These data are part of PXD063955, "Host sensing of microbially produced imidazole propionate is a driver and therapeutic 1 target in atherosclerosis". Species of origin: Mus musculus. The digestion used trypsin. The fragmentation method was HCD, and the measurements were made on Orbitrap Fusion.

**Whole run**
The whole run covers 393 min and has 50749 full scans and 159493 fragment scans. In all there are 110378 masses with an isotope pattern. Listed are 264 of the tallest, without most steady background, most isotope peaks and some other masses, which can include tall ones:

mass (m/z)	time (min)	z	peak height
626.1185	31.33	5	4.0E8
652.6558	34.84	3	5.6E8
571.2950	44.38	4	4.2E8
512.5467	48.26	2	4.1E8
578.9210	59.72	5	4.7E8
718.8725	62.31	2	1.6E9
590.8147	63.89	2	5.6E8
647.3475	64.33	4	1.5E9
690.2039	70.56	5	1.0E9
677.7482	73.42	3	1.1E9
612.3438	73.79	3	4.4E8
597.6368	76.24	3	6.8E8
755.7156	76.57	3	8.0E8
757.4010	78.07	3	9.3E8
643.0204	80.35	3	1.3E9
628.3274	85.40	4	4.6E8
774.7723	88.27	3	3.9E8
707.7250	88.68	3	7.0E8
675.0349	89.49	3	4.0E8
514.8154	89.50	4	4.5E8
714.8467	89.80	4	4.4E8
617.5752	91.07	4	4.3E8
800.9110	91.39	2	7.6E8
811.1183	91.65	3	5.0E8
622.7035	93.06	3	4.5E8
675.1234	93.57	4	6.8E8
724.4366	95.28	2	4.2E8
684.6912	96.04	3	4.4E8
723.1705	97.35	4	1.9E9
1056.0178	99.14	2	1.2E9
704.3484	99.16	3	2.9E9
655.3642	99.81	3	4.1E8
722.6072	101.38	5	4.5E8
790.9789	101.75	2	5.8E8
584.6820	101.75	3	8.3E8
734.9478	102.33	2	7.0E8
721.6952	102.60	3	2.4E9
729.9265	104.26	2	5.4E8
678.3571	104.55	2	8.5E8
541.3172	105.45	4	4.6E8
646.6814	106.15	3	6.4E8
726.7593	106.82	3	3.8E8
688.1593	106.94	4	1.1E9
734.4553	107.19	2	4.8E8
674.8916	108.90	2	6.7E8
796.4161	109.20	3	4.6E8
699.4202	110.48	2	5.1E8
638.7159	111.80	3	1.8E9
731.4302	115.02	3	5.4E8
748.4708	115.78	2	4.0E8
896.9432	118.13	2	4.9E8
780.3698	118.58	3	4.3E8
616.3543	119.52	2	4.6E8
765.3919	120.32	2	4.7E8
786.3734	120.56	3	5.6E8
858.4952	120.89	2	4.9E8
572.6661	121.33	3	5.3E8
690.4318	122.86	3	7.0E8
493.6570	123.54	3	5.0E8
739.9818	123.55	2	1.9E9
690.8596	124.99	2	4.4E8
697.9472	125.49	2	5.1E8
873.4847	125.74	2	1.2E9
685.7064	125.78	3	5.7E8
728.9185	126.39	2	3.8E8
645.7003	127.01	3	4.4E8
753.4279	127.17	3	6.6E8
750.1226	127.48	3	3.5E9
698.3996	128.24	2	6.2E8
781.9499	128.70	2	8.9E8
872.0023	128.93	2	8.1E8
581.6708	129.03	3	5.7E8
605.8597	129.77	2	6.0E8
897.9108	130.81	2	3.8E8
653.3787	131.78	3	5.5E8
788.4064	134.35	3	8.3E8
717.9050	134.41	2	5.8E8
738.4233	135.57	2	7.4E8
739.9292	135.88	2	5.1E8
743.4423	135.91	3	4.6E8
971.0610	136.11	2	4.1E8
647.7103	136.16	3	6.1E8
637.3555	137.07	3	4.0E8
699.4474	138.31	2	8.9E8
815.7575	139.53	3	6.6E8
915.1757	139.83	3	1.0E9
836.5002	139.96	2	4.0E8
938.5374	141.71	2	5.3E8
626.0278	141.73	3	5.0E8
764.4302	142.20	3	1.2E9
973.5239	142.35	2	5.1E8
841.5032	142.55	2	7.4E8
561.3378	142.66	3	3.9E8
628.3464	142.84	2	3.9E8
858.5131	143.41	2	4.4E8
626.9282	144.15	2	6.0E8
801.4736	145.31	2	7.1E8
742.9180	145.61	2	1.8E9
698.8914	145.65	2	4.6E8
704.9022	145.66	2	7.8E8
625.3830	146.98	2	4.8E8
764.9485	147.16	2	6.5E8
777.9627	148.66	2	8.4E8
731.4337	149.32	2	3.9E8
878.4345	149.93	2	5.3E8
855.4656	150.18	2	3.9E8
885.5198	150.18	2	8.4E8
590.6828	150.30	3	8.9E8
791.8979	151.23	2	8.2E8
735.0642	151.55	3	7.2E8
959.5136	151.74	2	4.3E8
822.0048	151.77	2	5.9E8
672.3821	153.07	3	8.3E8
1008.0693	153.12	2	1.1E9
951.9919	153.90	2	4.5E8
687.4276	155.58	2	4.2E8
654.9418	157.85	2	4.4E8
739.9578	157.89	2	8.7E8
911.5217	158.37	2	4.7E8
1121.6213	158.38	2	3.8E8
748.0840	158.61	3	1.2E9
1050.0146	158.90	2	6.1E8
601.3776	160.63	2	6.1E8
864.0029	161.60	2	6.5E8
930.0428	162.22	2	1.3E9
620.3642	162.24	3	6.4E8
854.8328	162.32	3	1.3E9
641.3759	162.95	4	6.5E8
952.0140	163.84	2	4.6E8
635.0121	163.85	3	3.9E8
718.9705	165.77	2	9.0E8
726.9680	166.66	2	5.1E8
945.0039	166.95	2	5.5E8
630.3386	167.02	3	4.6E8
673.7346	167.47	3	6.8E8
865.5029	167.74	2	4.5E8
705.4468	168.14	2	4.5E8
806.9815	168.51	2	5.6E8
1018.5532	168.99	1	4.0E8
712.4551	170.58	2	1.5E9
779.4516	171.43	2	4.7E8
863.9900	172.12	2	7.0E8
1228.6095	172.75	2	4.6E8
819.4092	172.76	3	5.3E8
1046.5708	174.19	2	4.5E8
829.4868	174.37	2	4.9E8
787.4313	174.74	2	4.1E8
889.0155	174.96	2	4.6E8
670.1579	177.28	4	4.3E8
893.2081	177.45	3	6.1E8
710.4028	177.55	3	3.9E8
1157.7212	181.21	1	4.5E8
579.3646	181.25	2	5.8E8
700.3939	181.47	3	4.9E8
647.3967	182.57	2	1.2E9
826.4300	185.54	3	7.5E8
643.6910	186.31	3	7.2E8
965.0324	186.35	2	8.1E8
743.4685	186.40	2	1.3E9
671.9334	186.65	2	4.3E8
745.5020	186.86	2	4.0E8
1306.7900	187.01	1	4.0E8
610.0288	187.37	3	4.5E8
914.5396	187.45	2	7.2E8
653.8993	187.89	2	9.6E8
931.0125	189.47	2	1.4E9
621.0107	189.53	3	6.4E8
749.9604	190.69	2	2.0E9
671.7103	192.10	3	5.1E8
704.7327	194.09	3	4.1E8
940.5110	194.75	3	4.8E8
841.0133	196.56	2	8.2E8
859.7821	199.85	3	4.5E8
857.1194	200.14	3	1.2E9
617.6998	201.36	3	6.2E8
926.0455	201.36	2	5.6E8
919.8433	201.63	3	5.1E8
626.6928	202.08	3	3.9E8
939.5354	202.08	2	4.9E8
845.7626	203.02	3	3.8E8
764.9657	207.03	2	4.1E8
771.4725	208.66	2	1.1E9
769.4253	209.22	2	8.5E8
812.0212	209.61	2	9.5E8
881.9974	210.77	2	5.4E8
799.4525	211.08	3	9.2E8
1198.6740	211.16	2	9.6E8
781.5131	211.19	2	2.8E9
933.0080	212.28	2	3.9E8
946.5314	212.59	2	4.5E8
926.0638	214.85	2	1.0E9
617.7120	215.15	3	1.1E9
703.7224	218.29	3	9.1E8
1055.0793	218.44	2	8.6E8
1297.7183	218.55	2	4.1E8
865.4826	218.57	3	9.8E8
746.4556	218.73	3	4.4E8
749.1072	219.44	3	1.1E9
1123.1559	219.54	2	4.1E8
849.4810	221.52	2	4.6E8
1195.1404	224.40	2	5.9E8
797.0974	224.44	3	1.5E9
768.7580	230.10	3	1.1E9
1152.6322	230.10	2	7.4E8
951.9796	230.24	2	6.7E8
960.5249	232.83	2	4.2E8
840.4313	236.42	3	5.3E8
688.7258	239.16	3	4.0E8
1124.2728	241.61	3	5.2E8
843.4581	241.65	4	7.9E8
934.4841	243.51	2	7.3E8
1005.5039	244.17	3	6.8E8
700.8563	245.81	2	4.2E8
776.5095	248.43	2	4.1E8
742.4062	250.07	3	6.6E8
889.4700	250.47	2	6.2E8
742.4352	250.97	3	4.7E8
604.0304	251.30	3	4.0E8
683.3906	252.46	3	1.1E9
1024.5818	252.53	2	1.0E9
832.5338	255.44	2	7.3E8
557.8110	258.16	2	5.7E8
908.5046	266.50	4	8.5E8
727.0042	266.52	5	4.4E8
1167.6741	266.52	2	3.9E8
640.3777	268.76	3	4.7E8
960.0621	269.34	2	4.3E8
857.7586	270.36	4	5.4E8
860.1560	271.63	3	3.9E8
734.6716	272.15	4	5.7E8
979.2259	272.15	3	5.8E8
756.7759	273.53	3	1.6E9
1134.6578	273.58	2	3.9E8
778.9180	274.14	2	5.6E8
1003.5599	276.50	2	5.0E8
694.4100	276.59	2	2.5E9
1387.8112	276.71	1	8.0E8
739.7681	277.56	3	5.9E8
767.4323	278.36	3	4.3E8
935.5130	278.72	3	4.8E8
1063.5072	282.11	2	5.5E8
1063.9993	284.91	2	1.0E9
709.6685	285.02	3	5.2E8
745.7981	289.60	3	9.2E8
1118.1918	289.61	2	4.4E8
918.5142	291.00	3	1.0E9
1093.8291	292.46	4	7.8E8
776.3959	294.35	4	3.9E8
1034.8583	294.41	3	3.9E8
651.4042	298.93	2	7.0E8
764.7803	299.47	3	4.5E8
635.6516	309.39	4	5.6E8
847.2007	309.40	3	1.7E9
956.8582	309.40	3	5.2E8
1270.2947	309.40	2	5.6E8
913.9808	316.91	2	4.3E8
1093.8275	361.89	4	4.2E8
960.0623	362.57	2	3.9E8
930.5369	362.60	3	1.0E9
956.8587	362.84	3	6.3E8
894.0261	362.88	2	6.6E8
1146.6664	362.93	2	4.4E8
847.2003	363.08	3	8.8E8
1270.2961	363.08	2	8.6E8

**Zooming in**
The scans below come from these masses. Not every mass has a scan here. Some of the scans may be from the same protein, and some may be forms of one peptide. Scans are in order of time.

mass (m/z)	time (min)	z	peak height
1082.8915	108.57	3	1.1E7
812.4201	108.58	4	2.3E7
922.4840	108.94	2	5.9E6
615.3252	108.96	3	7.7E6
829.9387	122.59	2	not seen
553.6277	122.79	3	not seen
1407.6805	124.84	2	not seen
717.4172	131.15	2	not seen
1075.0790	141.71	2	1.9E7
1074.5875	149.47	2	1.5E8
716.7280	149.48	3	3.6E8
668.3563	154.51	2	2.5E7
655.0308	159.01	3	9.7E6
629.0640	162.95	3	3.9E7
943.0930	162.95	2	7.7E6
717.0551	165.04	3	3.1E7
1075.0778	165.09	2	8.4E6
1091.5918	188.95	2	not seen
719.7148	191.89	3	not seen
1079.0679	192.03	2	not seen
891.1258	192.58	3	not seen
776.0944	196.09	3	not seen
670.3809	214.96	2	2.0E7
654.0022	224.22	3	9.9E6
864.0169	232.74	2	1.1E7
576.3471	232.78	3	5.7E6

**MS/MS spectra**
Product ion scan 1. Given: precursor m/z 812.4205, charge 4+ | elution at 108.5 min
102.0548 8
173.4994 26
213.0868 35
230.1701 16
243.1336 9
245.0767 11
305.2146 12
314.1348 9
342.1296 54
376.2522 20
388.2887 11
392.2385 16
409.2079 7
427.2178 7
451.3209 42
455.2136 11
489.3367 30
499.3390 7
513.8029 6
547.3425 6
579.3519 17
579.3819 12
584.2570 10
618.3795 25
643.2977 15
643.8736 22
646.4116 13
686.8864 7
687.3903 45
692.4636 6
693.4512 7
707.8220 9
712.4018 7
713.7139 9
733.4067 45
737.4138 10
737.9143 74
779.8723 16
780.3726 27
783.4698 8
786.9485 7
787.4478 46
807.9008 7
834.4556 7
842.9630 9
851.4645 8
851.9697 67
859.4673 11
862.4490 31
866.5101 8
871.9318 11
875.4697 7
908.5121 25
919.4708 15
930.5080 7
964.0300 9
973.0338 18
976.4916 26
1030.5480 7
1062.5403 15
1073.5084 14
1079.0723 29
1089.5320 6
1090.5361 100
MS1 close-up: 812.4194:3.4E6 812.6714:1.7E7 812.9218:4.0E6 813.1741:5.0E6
Proposed sequence: (tmtpro)-AIEDEGGNPDEIEVTSEC(cam)NK(tmtpro)K(tmtpro)
Assignment confidence: 99%
Source protein: Scaffold attachment factor B1 (Safb, D3YXK2)
Annotation: 451.3209 y1, 499.3390 y3 2+, 579.3519 y4 2+, 643.8736 y5 2+, 687.3903 y6 2+, 737.9143 y7 2+, 787.4478 y8 2+, 851.9697 y9 2+, 908.5121 y10 2+, 973.0338 y11 2+, 1030.5480 y12 2+, 1079.0723 y13 2+, 376.2522 b1, 489.3367 b2, 618.3795 b3, 733.4067 b4, 862.4490 b5, 919.4708 b6, 976.4916 b7, 1090.5361 b8, 842.9630 y9-H2O 2+, 964.0300 y11-H2O 2+, 1073.5084 b8-NH3, 834.4556 a5, 1062.5403 a8, 213.0868 PD internal, 243.1336 IE internal, 245.0767 ED internal, 342.1296 PDE internal, 455.2136 PDEI internal, 584.2570 PDEIE internal, 102.0548 imm(E), 305.2146 intact tag

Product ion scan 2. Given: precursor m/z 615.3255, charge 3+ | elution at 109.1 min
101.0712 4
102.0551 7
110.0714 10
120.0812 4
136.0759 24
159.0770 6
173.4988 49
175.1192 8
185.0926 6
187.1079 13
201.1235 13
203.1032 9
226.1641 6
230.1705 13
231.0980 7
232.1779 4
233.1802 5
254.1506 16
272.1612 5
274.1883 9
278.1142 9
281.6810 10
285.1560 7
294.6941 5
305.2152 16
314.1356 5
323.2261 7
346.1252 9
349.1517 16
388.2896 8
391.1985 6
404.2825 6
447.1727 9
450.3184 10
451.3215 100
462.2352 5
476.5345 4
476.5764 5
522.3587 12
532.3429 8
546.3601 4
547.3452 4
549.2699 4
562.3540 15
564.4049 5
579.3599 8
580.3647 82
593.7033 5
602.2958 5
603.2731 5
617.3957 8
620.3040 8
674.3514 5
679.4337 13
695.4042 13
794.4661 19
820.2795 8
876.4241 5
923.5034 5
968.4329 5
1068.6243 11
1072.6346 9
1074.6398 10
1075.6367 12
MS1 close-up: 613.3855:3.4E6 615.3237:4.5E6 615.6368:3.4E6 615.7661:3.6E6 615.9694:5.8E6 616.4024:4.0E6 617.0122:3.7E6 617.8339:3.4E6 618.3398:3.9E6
Proposed sequence: ASLYNAVTTEDVEK(tmtpro)
Assignment confidence: 99%
Source protein: Phosphoserine aminotransferase (Psat1, Q99K85)
Annotation: 451.3215 y1, 226.1641 y1 2+, 580.3647 y2, 679.4337 y3, 794.4661 y4, 923.5034 y5, 159.0770 b2, 272.1612 b3, 549.2699 b5, 620.3040 b6, 562.3540 y2-H2O, 281.6810 y2-H2O 2+, 254.1506 b3-H2O, 602.2958 b6-H2O, 603.2731 b6-NH3, 185.0926 TT-H2O internal, 201.1235 SL internal, 203.1032 TT internal, 231.0980 TE internal, 278.1142 YN internal, 285.1560 NAV internal, 346.1252 TED internal, 349.1517 YNA internal, 391.1985 LYN internal, 447.1727 TTED internal, 462.2352 LYNA internal, 102.0551 imm(E), 136.0759 imm(Y), 305.2152 intact tag

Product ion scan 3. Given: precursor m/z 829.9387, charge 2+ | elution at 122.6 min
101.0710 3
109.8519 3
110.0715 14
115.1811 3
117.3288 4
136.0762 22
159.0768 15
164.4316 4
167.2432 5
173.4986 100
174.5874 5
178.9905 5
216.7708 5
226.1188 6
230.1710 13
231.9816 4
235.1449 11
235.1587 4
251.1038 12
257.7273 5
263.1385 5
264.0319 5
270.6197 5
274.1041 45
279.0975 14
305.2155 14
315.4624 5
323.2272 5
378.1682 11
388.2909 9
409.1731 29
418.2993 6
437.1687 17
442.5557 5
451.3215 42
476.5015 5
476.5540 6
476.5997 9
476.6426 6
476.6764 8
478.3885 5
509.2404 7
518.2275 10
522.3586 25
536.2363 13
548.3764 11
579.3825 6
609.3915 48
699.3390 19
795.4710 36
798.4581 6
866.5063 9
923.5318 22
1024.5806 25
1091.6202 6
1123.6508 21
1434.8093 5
Proposed sequence: SADYVVTGAWSAK(tmtpro)
Assignment confidence: 99%
Source protein: Phosphoserine aminotransferase (Psat1, Q99K85)
Annotation: 451.3215 y1, 522.3586 y2, 609.3915 y3, 795.4710 y4, 866.5063 y5, 923.5318 y6, 1024.5806 y7, 1123.6508 y8, 159.0768 b2, 274.1041 b3, 437.1687 b4, 536.2363 b5, 518.2275 b5-H2O, 409.1731 a4, 235.1449 YV-CO internal, 251.1038 DY-CO internal, 263.1385 YV internal, 279.0975 DY internal, 378.1682 DYV internal, 136.0762 imm(Y), 305.2155 intact tag

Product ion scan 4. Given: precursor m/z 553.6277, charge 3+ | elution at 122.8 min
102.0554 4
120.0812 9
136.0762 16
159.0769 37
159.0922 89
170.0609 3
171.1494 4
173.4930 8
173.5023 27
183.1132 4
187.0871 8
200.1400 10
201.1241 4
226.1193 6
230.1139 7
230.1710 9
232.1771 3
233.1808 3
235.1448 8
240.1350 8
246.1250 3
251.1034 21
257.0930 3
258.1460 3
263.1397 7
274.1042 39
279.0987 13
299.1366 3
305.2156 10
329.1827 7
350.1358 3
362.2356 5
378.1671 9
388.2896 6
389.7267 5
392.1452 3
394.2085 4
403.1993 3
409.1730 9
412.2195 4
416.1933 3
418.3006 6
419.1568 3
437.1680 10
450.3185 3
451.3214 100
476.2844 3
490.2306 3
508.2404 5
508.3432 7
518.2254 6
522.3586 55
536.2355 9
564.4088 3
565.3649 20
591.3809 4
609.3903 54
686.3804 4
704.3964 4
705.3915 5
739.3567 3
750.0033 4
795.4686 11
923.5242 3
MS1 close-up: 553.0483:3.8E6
The same neutral mass as scan 3, in a different charge state and at about the same time. The peaks in common include that scan's b3, b4, b5, y1, y2, y3, y4 and y6.
Proposed sequence: SADYVVTGAWSAK(tmtpro)
Assignment confidence: 99%
Source protein: Phosphoserine aminotransferase (Psat1, Q99K85)
Annotation: 451.3214 y1, 522.3586 y2, 609.3903 y3, 795.4686 y4, 923.5242 y6, 159.0769 b2, 274.1042 b3, 437.1680 b4, 536.2355 b5, 591.3809 y3-H2O, 389.7267 y4-NH3 2+, 419.1568 b4-H2O, 518.2254 b5-H2O, 409.1730 a4, 508.2404 a5, 183.1132 VT-H2O internal, 201.1241 VT internal, 230.1139 TGA internal, 235.1448 YV-CO internal, 240.1350 VTG-H2O internal, 251.1034 DY-CO internal, 258.1460 VTG internal, 263.1397 YV internal, 279.0987 DY internal, 329.1827 VTGA internal, 350.1358 ADY internal, 378.1671 DYV internal, 416.1933 TGAW internal, 136.0762 imm(Y), 159.0922 imm(W), 305.2156 intact tag

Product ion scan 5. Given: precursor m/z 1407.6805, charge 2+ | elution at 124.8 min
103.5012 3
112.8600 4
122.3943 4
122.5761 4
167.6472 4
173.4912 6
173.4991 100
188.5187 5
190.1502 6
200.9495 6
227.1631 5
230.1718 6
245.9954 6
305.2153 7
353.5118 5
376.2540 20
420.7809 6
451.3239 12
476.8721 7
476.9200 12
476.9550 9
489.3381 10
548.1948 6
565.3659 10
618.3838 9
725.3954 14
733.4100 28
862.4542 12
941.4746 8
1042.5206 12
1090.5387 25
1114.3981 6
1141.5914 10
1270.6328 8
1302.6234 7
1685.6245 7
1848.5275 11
Against scan 1, this peptide measures about 432.31 Da lighter. Shared peaks include that scan's b1, b2, b3, b4, b5, b8 and y1.
Proposed sequence: (tmtpro)-AIEDEGGNPDEIEVTSEC(cam)NK(tmtpro)
Assignment confidence: 99%
Source protein: Scaffold attachment factor B1 (Safb, D3YXK2)
Annotation: 451.3239 y1, 565.3659 y2, 725.3954 y3, 941.4746 y5, 1042.5206 y6, 1141.5914 y7, 1270.6328 y8, 376.2540 b1, 489.3381 b2, 618.3838 b3, 733.4100 b4, 862.4542 b5, 1090.5387 b8, 1302.6234 b10, 305.2153 intact tag

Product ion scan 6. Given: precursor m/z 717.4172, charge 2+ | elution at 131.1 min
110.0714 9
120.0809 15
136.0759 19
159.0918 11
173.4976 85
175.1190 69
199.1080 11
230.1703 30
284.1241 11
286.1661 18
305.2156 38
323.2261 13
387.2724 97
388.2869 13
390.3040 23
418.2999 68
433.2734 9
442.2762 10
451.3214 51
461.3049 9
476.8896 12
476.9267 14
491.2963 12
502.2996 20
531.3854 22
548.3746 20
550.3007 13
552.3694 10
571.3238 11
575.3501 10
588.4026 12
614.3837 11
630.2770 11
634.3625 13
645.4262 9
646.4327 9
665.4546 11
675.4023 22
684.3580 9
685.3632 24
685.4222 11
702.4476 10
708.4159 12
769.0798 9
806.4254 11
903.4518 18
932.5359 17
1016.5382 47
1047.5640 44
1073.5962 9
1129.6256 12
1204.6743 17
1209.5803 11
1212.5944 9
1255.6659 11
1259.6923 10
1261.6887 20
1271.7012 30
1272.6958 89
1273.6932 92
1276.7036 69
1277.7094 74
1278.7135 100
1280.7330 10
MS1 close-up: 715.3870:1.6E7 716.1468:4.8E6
Proposed sequence: (tmtpro)-IIGNTEN(deam)LVR
Assignment confidence: 99%
Source protein: Phosphoserine aminotransferase (Psat1, Q99K85)
Annotation: 175.1190 y1, 387.2724 y3, 502.2996 y4, 903.4518 y8, 1016.5382 y9, 418.2999 b1, 531.3854 b2, 588.4026 b3, 702.4476 b4, 932.5359 b6, 1047.5640 b7, 685.4222 b4-NH3, 390.3040 a1, 708.4159 prec-H2O 2+, 305.2156 intact tag

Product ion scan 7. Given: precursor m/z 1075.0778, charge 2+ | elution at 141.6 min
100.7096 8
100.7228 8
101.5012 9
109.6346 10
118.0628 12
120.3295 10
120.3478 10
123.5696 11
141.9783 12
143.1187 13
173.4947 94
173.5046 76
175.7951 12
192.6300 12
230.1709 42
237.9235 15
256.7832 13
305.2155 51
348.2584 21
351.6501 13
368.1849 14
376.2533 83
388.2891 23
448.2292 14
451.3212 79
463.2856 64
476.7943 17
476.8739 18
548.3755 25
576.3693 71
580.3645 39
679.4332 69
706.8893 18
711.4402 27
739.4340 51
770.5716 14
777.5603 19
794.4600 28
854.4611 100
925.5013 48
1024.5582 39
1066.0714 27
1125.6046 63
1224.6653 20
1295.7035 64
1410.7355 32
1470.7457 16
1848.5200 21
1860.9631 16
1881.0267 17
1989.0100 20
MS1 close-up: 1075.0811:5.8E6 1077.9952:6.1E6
Compared with scan 2, the neutral mass is about 305.19 Da heavier. The peaks in common include that scan's y1, y2, y3 and y4. Moved by the same mass: scan 2's b5 to 854.4611, b6 to 925.5013.
Proposed sequence: (tmtpro)-ASLYN(deam)AVTTEDVEK(tmtpro)
Assignment confidence: 99%
Source protein: Phosphoserine aminotransferase (Psat1, Q99K85)
Annotation: 451.3212 y1, 580.3645 y2, 679.4332 y3, 794.4600 y4, 1224.6653 y8, 1295.7035 y9, 1410.7355 y10, 376.2533 b1, 463.2856 b2, 576.3693 b3, 739.4340 b4, 854.4611 b5, 925.5013 b6, 1024.5582 b7, 1125.6046 b8, 1470.7457 b11, 348.2584 a1, 548.3755 a3, 711.4402 a4, 1066.0714 prec-H2O 2+, 305.2155 intact tag

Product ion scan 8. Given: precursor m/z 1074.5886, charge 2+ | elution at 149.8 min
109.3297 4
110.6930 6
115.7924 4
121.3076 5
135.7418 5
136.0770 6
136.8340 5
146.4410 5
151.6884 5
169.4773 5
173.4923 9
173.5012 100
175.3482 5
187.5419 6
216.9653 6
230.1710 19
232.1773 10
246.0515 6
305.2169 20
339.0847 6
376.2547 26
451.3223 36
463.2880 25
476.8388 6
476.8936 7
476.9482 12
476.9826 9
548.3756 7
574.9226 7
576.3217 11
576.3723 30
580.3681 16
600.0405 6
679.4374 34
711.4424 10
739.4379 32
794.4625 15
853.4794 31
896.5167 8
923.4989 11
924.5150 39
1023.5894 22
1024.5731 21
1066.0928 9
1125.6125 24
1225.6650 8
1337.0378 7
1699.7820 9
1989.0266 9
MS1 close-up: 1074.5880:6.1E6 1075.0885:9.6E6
Compared with scan 2, this peptide measures about 304.21 Da heavier. Recurring here: that scan's y1, y2, y3, y4 and y5. Shifted by that mass: scan 2's b2 to 463.2880, b3 to 576.3723, b5 to 853.4794, b6 to 924.5150.
Proposed sequence: (tmtpro)-ASLYNAVTTEDVEK(tmtpro)
Assignment confidence: 99%
Source protein: Phosphoserine aminotransferase (Psat1, Q99K85)
Annotation: 451.3223 y1, 580.3681 y2, 679.4374 y3, 794.4625 y4, 923.4989 y5, 1125.6125 y7, 376.2547 b1, 463.2880 b2, 576.3723 b3, 739.4379 b4, 853.4794 b5, 924.5150 b6, 1023.5894 b7, 548.3756 a3, 711.4424 a4, 1066.0928 prec-NH3 2+, 136.0770 imm(Y), 305.2169 intact tag

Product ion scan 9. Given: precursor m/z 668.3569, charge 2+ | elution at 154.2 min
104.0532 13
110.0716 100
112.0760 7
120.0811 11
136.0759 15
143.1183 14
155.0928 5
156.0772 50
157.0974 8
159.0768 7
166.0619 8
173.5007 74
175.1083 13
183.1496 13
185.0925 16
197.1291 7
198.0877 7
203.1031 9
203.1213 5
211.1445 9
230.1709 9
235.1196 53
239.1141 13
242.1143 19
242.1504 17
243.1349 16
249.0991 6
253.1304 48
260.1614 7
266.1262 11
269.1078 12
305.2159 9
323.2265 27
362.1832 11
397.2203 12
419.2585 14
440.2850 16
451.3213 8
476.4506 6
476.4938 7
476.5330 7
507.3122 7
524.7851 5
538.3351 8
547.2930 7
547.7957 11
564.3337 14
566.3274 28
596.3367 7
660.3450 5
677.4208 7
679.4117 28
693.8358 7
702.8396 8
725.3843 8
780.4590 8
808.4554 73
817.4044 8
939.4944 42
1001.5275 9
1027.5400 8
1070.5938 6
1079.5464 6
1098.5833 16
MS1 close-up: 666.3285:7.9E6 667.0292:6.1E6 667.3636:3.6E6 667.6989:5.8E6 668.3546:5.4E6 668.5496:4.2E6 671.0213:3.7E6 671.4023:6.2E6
Proposed sequence: (tmtpro)-NFLEMHQL
Assignment confidence: 99%
Source protein: Phosphoserine aminotransferase (Psat1, Q99K85)
Annotation: 260.1614 y2, 397.2203 y3, 419.2585 b1, 566.3274 b2, 679.4117 b3, 808.4554 b4, 939.4944 b5, 242.1504 y2-H2O, 243.1349 y2-NH3, 538.3351 a2, 780.4590 a4, 104.0532 imm(M), 110.0716 imm(H), 120.0811 imm(F), 305.2159 intact tag

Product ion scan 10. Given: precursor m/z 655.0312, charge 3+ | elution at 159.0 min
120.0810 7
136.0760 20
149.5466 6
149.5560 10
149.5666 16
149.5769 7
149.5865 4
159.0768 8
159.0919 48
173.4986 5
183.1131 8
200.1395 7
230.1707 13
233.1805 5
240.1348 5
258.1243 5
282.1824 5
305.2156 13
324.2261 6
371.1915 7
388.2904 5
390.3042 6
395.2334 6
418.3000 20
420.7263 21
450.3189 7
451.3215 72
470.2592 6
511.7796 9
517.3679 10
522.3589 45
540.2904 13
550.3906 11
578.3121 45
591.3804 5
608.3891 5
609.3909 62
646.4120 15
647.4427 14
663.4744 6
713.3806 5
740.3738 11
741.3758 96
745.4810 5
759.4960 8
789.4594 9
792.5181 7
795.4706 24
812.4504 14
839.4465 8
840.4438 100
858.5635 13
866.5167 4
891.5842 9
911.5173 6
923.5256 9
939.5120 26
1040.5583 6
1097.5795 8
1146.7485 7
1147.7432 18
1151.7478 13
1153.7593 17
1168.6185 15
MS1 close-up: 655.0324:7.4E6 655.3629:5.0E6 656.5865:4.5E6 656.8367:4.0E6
Relative to scan 3, the neutral mass is about 304.21 Da heavier. Shared peaks include that scan's y1, y2, y3, y4 and y6. Moved by the same mass: that scan's b3 to 578.3121, b4 to 741.3758, b5 to 840.4438.
Proposed sequence: (tmtpro)-SADYVVTGAWSAK(tmtpro)
Assignment confidence: 99%
Source protein: Phosphoserine aminotransferase (Psat1, Q99K85)
Annotation: 451.3215 y1, 522.3589 y2, 609.3909 y3, 795.4706 y4, 923.5256 y6, 578.3121 b3, 741.3758 b4, 840.4438 b5, 939.5120 b6, 1040.5583 b7, 1097.5795 b8, 1168.6185 b9, 591.3804 y3-H2O, 713.3806 a4, 812.4504 a5, 911.5173 a6, 159.0768 TG internal, 258.1243 AW internal, 136.0760 imm(Y), 159.0919 imm(W), 305.2156 intact tag

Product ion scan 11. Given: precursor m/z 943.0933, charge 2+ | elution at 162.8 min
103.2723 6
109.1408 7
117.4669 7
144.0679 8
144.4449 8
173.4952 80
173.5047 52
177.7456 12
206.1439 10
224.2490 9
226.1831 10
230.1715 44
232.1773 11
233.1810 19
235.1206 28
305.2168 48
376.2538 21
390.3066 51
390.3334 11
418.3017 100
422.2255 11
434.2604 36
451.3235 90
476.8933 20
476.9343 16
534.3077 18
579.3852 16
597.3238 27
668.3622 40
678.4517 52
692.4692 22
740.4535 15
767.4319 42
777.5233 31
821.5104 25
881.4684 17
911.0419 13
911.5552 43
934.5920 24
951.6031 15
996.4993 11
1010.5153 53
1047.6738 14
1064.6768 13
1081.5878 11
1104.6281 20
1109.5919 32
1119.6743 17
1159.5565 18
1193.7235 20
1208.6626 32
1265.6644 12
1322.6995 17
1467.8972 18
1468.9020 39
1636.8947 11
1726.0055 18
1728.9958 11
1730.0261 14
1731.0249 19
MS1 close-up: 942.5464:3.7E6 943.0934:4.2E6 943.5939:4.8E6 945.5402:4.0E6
Proposed sequence: (tmtpro)-LPHSVLLEIQK(tmtpro)
Assignment confidence: 99%
Source protein: Phosphoserine aminotransferase (Psat1, Q99K85)
Annotation: 451.3235 y1, 579.3852 y2, 692.4692 y3, 821.5104 y4, 934.5920 y5, 1047.6738 y6, 1467.8972 y10, 418.3017 b1, 951.6031 b6, 1064.6768 b7, 1193.7235 b8, 390.3066 a1, 534.3077 PHSVL internal, 305.2168 intact tag
Probable co-eluting peptide: (tmtpro)-EYAVNEVVGGIK(tmtpro)/2 at m/z 943.55, with 597.3238 b2, 668.3622 b3, 678.4517 y4, 767.4319 b4, 777.5233 y5, 1010.5153 b6, 1109.5919 b7, 1119.6743 y8, 1208.6626 b8, 1322.6995 b10

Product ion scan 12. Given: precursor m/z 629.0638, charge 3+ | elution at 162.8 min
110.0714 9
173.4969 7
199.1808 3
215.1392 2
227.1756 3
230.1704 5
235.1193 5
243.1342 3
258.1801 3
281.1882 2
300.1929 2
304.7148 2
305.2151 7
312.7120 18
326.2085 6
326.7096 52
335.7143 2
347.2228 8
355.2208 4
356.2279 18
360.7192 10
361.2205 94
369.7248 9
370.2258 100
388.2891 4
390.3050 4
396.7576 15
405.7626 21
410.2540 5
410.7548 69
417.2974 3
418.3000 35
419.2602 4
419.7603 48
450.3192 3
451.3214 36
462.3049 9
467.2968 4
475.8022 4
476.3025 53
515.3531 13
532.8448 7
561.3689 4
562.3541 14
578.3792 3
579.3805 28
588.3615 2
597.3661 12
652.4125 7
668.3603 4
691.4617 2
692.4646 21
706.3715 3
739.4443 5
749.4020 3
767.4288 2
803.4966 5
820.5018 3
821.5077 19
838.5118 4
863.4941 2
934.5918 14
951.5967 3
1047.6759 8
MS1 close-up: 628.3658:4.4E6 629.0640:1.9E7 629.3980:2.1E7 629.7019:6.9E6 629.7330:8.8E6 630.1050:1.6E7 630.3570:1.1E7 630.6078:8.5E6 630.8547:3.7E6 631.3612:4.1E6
The same neutral mass as scan 11, in a different charge state and at about the same time. Shared peaks include scan 11's b1, b6, y1, y2, y3, y4, y5 and y6.
Proposed sequence: (tmtpro)-LPHSVLLEIQK(tmtpro)
Assignment confidence: 99%
Source protein: Phosphoserine aminotransferase (Psat1, Q99K85)
Annotation: 451.3214 y1, 579.3805 y2, 692.4646 y3, 821.5077 y4, 934.5918 y5, 1047.6759 y6, 418.3000 b1, 515.3531 b2, 652.4125 b3, 326.7096 b3 2+, 739.4443 b4, 370.2258 b4 2+, 838.5118 b5, 419.7603 b5 2+, 951.5967 b6, 476.3025 b6 2+, 532.8448 b7 2+, 597.3661 b8 2+, 561.3689 y2-H2O, 562.3541 y2-NH3, 803.4966 y4-H2O, 361.2205 b4-H2O 2+, 820.5018 b5-H2O, 410.7548 b5-H2O 2+, 467.2968 b6-H2O 2+, 588.3615 b8-H2O 2+, 390.3050 a1, 199.1808 LL-CO internal, 215.1392 LE-CO internal, 227.1756 LL internal, 235.1193 PH internal, 243.1342 LE internal, 300.1929 SVL internal, 110.0714 imm(H), 305.2151 intact tag

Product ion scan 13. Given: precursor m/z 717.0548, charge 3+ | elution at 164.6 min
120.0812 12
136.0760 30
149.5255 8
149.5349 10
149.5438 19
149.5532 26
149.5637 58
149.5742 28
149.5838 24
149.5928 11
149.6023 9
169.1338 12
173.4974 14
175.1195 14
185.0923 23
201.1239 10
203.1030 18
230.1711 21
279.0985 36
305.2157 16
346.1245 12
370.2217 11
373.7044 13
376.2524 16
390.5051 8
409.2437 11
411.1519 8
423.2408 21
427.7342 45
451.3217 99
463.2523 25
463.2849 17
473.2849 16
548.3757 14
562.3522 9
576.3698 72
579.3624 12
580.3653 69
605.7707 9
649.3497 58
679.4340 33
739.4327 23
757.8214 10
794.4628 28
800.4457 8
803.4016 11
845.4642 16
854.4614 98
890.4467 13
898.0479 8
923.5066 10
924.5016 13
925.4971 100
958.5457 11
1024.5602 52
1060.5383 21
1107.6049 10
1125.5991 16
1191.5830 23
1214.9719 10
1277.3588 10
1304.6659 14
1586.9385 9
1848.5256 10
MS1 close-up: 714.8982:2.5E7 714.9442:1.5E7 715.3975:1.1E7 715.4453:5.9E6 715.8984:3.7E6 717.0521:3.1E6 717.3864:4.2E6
The same neutral mass as scan 7, at another charge, but 23 min later. Shared peaks include scan 7's b4, b5, b6, b7, y1, y2, y3 and y4.
Proposed sequence: (tmtpro)-ASLYN(deam)AVTTEDVEK(tmtpro)
Assignment confidence: 99%
Source protein: Phosphoserine aminotransferase (Psat1, Q99K85)
Annotation: 451.3217 y1, 580.3653 y2, 679.4340 y3, 794.4628 y4, 923.5066 y5, 376.2524 b1, 463.2849 b2, 576.3698 b3, 739.4327 b4, 854.4614 b5, 925.4971 b6, 1024.5602 b7, 562.3522 y2-H2O, 1107.6049 b8-H2O, 548.3757 a3, 185.0923 TT-H2O internal, 201.1239 SL internal, 203.1030 TT internal, 279.0985 YN(deam) internal, 346.1245 TED internal, 136.0760 imm(Y), 305.2157 intact tag

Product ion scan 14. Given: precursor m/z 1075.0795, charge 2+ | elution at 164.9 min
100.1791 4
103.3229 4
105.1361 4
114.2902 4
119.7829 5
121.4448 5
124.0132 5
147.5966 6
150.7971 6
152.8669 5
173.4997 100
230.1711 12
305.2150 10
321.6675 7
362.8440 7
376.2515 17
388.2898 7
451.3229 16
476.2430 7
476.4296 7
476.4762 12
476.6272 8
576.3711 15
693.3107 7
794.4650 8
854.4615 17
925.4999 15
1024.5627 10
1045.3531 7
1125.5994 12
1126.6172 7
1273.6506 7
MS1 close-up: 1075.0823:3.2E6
Same neutral mass as scan 13, at another charge and at about the same time. Shared peaks include that scan's b1, b3, b5, b6, b7, y1 and y4.
Proposed sequence: (tmtpro)-ASLYN(deam)AVTTEDVEK(tmtpro)
Assignment confidence: 98%
Source protein: Phosphoserine aminotransferase (Psat1, Q99K85)
Annotation: 451.3229 y1, 794.4650 y4, 376.2515 b1, 576.3711 b3, 854.4615 b5, 925.4999 b6, 1024.5627 b7, 1125.5994 b8, 305.2150 intact tag

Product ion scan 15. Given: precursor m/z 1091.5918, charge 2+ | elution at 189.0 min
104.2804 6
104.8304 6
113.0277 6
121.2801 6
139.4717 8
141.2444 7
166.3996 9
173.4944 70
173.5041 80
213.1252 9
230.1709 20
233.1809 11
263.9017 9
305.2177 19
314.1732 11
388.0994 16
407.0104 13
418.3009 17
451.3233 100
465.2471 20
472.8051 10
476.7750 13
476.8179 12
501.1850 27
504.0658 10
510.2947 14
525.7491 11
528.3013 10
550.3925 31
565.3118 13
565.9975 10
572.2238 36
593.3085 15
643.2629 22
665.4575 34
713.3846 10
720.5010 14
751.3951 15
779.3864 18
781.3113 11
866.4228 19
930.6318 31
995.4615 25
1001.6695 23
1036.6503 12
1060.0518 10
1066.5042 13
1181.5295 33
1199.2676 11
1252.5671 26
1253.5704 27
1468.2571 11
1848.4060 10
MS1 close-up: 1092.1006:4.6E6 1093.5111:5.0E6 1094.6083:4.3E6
Proposed sequence: (tmtpro)-C(cam)QWSEADAPLAVVK(tmtpro)
Assignment confidence: 99%
Source protein: Scaffold attachment factor B1 (Safb, D3YXK2) (or a close relative)
Annotation: 451.3233 y1, 550.3925 y2, 720.5010 y4, 930.6318 y6, 1001.6695 y7, 465.2471 b1, 593.3085 b2, 779.3864 b3, 866.4228 b4, 995.4615 b5, 1066.5042 b6, 1181.5295 b7, 1252.5671 b8, 565.3118 a2, 751.3951 a3, 305.2177 intact tag, 1253.5704 b8 13C

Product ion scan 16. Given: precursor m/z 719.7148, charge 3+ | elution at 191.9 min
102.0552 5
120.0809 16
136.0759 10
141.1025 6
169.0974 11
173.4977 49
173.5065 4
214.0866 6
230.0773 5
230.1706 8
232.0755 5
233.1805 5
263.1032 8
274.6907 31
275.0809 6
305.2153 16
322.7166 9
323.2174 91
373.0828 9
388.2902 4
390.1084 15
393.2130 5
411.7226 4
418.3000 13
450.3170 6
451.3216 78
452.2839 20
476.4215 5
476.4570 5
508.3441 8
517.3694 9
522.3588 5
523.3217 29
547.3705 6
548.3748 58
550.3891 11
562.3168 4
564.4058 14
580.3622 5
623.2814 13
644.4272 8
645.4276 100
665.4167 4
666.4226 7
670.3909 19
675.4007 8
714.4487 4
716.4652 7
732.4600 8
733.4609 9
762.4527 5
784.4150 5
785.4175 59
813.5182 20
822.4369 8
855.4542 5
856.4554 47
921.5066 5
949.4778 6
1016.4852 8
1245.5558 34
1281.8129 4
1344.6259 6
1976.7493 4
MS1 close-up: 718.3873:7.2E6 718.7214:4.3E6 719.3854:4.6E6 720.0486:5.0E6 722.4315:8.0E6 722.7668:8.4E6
Proposed sequence: (tmtpro)-FAFDAC(cam)NDVPAPPK(tmtpro)
Assignment confidence: 99%
Source protein: Scaffold attachment factor B1 (Safb, D3YXK2) (or a close relative)
Annotation: 451.3216 y1, 548.3748 y2, 274.6907 y2 2+, 645.4276 y3, 323.2174 y3 2+, 716.4652 y4, 813.5182 y5, 452.2839 b1, 523.3217 b2, 670.3909 b3, 785.4175 b4, 856.4554 b5, 1016.4852 b6, 1245.5558 b8, 1344.6259 b9, 141.1025 PA-CO internal, 169.0974 PA internal, 230.0773 ND internal, 232.0755 AC(cam) internal, 263.1032 FD internal, 275.0809 C(cam)N internal, 390.1084 C(cam)ND internal, 120.0809 imm(F), 305.2153 intact tag

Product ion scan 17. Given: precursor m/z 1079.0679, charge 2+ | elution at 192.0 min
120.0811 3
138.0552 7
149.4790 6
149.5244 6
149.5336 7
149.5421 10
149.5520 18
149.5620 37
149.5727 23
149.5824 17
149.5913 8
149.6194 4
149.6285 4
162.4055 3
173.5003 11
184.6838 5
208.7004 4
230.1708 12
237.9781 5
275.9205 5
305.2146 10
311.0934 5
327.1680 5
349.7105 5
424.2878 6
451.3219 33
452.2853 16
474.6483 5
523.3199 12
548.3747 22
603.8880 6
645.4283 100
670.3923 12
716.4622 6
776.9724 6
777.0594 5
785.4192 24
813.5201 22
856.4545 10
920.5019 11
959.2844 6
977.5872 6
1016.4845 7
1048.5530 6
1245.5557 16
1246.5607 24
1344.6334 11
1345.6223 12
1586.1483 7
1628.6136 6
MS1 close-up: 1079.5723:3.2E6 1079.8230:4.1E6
The same neutral mass as scan 16, at another charge and at about the same time. Recurring here: scan 16's b6, b8, b9, y1, y2, y3, y4 and y5.
Proposed sequence: (tmtpro)-FAFDAC(cam)NDVPAPPK(tmtpro)
Assignment confidence: 99%
Source protein: Scaffold attachment factor B1 (Safb, D3YXK2) (or a close relative)
Annotation: 451.3219 y1, 548.3747 y2, 645.4283 y3, 716.4622 y4, 813.5201 y5, 452.2853 b1, 523.3199 b2, 670.3923 b3, 785.4192 b4, 856.4545 b5, 1016.4845 b6, 1245.5557 b8, 1344.6334 b9, 424.2878 a1, 120.0811 imm(F), 305.2146 intact tag, 1246.5607 b8 13C

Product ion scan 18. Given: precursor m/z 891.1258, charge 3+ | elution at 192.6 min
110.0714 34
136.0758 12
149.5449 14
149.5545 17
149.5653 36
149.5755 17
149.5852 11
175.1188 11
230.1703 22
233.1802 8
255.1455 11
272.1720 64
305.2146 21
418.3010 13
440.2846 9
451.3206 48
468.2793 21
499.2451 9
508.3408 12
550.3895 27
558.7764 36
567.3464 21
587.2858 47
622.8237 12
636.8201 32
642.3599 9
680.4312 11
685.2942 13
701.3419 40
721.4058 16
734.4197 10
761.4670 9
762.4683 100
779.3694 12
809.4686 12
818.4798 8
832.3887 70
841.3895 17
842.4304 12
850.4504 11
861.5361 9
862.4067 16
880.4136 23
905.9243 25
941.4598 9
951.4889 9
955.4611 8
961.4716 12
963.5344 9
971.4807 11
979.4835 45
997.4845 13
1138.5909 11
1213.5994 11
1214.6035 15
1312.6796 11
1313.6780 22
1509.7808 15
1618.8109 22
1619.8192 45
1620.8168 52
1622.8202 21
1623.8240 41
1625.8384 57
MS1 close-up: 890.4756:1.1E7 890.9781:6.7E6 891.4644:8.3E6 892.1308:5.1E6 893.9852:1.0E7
Proposed sequence: (tmtpro)-C(cam)ANETVHGVEFDFVPDVK(tmtpro)
Assignment confidence: 99%
Source protein: Phosphoserine aminotransferase (Psat1, Q99K85)
Annotation: 451.3206 y1, 550.3895 y2, 762.4683 y4, 861.5361 y5, 779.3694 b4, 880.4136 b5, 979.4835 b6, 558.7764 b7 2+, 587.2858 b8 2+, 636.8201 b9 2+, 701.3419 b10 2+, 832.3887 b12 2+, 905.9243 b13 2+, 955.4611 b14 2+, 862.4067 b5-H2O, 961.4716 b6-H2O, 951.4889 a6, 110.0714 imm(H), 305.2146 intact tag

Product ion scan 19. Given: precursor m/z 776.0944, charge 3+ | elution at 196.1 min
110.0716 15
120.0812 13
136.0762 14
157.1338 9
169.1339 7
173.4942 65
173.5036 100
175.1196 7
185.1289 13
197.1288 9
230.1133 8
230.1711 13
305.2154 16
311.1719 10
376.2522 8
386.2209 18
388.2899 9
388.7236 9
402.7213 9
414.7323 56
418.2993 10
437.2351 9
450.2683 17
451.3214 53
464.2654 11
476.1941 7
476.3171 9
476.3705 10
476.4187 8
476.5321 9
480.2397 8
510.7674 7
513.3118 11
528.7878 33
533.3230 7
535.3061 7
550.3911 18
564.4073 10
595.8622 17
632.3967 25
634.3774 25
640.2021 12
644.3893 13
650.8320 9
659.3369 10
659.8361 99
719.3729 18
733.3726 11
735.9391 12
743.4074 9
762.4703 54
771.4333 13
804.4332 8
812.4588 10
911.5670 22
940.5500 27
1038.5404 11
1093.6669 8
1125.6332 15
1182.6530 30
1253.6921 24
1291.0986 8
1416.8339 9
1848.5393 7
Relative to scan 18, the neutral mass is about 345.09 Da lighter. Shared peaks include that scan's y1, y2 and y4. Shifted by that mass, divided by the ion's charge: that scan's b5 to 535.3061 (b2 here), b6 to 634.3774 (b3 here), b7 2+ to 386.2209 (b4 2+ here), b8 2+ to 414.7323 (b5 2+ here), b9 2+ to 464.2654 (b6 2+ here).
Proposed sequence: (tmtpro)-ETVHGVEFDFVPDVK(tmtpro)
Assignment confidence: 99%
Source protein: Phosphoserine aminotransferase (Psat1, Q99K85)
Annotation: 451.3214 y1, 550.3911 y2, 762.4703 y4, 535.3061 b2, 634.3774 b3, 771.4333 b4, 386.2209 b4 2+, 414.7323 b5 2+, 464.2654 b6 2+, 528.7878 b7 2+, 659.8361 b9 2+, 733.3726 b10 2+, 650.8320 b9-H2O 2+, 169.1339 VP-CO internal, 197.1288 VP internal, 110.0716 imm(H), 120.0812 imm(F), 305.2154 intact tag

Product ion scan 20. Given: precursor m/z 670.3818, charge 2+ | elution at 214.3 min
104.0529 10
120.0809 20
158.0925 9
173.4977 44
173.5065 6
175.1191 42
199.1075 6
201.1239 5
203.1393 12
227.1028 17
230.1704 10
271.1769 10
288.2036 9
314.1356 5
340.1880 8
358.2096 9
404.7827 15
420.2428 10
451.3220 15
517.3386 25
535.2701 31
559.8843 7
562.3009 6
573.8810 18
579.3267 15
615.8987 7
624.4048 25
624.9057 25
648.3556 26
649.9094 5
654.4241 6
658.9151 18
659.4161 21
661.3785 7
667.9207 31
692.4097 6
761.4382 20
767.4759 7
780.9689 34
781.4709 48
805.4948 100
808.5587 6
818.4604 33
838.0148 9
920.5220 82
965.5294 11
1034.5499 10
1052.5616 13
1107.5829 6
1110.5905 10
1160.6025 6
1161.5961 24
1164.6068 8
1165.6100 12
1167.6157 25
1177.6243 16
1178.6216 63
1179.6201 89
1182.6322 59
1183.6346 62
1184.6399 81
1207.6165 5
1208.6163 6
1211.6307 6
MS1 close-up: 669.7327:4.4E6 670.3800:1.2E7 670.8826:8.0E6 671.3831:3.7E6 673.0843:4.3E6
Proposed sequence: (tmtpro)-DDLLGFSLR
Assignment confidence: 99%
Source protein: Phosphoserine aminotransferase (Psat1, Q99K85)
Annotation: 175.1191 y1, 288.2036 y2, 579.3267 y5, 692.4097 y6, 805.4948 y7, 920.5220 y8, 420.2428 b1, 535.2701 b2, 648.3556 b3, 761.4382 b4, 818.4604 b5, 965.5294 b6, 1052.5616 b7, 158.0925 y1-NH3, 271.1769 y2-NH3, 358.2096 y3-NH3, 562.3009 y5-NH3, 1034.5499 b7-H2O, 661.3785 prec-H2O 2+, 120.0809 imm(F)

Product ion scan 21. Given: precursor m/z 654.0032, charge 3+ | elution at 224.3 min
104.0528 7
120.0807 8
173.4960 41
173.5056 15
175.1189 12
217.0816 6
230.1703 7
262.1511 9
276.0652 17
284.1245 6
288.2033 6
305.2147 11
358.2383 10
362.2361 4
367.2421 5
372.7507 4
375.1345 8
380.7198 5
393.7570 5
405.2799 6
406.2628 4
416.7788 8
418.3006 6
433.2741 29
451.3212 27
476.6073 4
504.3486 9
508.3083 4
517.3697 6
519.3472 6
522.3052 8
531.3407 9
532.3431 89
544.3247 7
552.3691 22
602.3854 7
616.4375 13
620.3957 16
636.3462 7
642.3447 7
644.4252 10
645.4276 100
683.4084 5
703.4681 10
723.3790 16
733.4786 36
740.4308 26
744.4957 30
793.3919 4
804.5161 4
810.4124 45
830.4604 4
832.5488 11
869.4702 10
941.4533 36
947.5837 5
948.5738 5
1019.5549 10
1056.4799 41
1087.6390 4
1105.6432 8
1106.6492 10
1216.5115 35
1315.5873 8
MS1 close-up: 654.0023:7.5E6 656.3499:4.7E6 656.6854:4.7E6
Proposed sequence: (tmtpro)-GAVLVC(cam)DMSSNFLSR
Assignment confidence: 99%
Source protein: Phosphoserine aminotransferase (Psat1, Q99K85)
Annotation: 175.1189 y1, 262.1511 y2, 522.3052 y4, 636.3462 y5, 723.3790 y6, 810.4124 y7, 941.4533 y8, 1056.4799 y9, 1216.5115 y10, 1315.5873 y11, 362.2361 b1, 433.2741 b2, 532.3431 b3, 645.4276 b4, 744.4957 b5, 1019.5549 b7, 793.3919 y7-NH3, 405.2799 a2, 504.3486 a3, 276.0652 C(cam)D internal, 375.1345 VC(cam)D internal, 104.0528 imm(M), 120.0807 imm(F), 305.2147 intact tag

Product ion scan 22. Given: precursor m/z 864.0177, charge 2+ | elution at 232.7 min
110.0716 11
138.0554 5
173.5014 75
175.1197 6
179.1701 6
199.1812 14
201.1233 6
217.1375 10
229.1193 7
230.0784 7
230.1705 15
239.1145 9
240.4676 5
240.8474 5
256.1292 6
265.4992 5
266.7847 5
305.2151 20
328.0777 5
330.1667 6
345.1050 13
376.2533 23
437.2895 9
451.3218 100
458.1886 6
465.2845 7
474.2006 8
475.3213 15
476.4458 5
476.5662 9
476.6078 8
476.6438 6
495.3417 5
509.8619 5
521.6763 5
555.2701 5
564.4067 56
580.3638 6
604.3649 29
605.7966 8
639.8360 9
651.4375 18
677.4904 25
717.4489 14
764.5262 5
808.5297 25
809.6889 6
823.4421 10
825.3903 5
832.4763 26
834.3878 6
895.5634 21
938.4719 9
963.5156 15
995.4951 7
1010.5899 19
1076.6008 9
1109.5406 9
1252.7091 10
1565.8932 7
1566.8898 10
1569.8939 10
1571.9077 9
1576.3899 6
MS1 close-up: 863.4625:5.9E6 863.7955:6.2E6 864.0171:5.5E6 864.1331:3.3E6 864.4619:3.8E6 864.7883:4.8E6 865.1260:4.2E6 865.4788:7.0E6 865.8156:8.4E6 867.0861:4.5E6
Proposed sequence: (tmtpro)-AVELN(deam)MISLK(tmtpro)
Assignment confidence: 99%
Source protein: Phosphoserine aminotransferase (Psat1, Q99K85)
Annotation: 451.3218 y1, 564.4067 y2, 651.4375 y3, 764.5262 y4, 895.5634 y5, 1010.5899 y6, 1252.7091 y8, 376.2533 b1, 475.3213 b2, 604.3649 b3, 717.4489 b4, 832.4763 b5, 963.5156 b6, 1076.6008 b7, 201.1233 IS internal, 229.1193 VE internal, 305.2151 intact tag

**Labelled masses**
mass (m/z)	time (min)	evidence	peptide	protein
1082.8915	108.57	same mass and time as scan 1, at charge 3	(tmtpro)-AIEDEGGNPDEIEVTSEC(cam)NK(tmtpro)K(tmtpro)	Safb
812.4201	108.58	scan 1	(tmtpro)-AIEDEGGNPDEIEVTSEC(cam)NK(tmtpro)K(tmtpro)	Safb
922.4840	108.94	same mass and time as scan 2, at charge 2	ASLYNAVTTEDVEK(tmtpro)	Psat1
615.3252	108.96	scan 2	ASLYNAVTTEDVEK(tmtpro)	Psat1
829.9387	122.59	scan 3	SADYVVTGAWSAK(tmtpro)	Psat1
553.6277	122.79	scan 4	SADYVVTGAWSAK(tmtpro)	Psat1
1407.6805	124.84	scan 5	(tmtpro)-AIEDEGGNPDEIEVTSEC(cam)NK(tmtpro)	Safb
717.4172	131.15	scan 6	(tmtpro)-IIGNTEN(deam)LVR	Psat1
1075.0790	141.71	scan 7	(tmtpro)-ASLYN(deam)AVTTEDVEK(tmtpro)	Psat1
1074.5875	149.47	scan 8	(tmtpro)-ASLYNAVTTEDVEK(tmtpro)	Psat1
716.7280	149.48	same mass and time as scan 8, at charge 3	(tmtpro)-ASLYNAVTTEDVEK(tmtpro)	Psat1
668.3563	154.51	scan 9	(tmtpro)-NFLEMHQL	Psat1
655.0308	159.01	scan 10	(tmtpro)-SADYVVTGAWSAK(tmtpro)	Psat1
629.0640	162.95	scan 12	(tmtpro)-LPHSVLLEIQK(tmtpro)	Psat1
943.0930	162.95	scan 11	(tmtpro)-LPHSVLLEIQK(tmtpro)	Psat1
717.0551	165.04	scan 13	(tmtpro)-ASLYN(deam)AVTTEDVEK(tmtpro)	Psat1
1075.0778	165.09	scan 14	(tmtpro)-ASLYN(deam)AVTTEDVEK(tmtpro)	Psat1
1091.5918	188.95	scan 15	(tmtpro)-C(cam)QWSEADAPLAVVK(tmtpro)	Safb (or a close relative)
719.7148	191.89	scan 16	(tmtpro)-FAFDAC(cam)NDVPAPPK(tmtpro)	Safb (or a close relative)
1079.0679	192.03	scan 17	(tmtpro)-FAFDAC(cam)NDVPAPPK(tmtpro)	Safb (or a close relative)
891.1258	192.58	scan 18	(tmtpro)-C(cam)ANETVHGVEFDFVPDVK(tmtpro)	Psat1
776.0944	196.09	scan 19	(tmtpro)-ETVHGVEFDFVPDVK(tmtpro)	Psat1
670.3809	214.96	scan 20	(tmtpro)-DDLLGFSLR	Psat1
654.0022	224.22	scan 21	(tmtpro)-GAVLVC(cam)DMSSNFLSR	Psat1
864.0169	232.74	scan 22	(tmtpro)-AVELN(deam)MISLK(tmtpro)	Psat1
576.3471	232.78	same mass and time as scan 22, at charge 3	(tmtpro)-AVELN(deam)MISLK(tmtpro)	Psat1

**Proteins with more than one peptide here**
- Scans 1, 5, 15, 16 and 17: 4 peptides of Scaffold attachment factor B1 (Safb, D3YXK2). These scans cover residues 64-84, 303-316 and 379-392 of its 937 residues. 2 of the peptides could also come from a close relative.
- Scans 2, 3, 4, 6, 7, 8, 9, 10, 11, 12, 13, 14, 18, 19, 20, 21 and 22: 10 peptides of Phosphoserine aminotransferase (Psat1, Q99K85). These scans cover residues 17-27, 52-61, 98-110, 152-184, 214-222, 324-333, 343-356 and 363-370 of its 370 residues.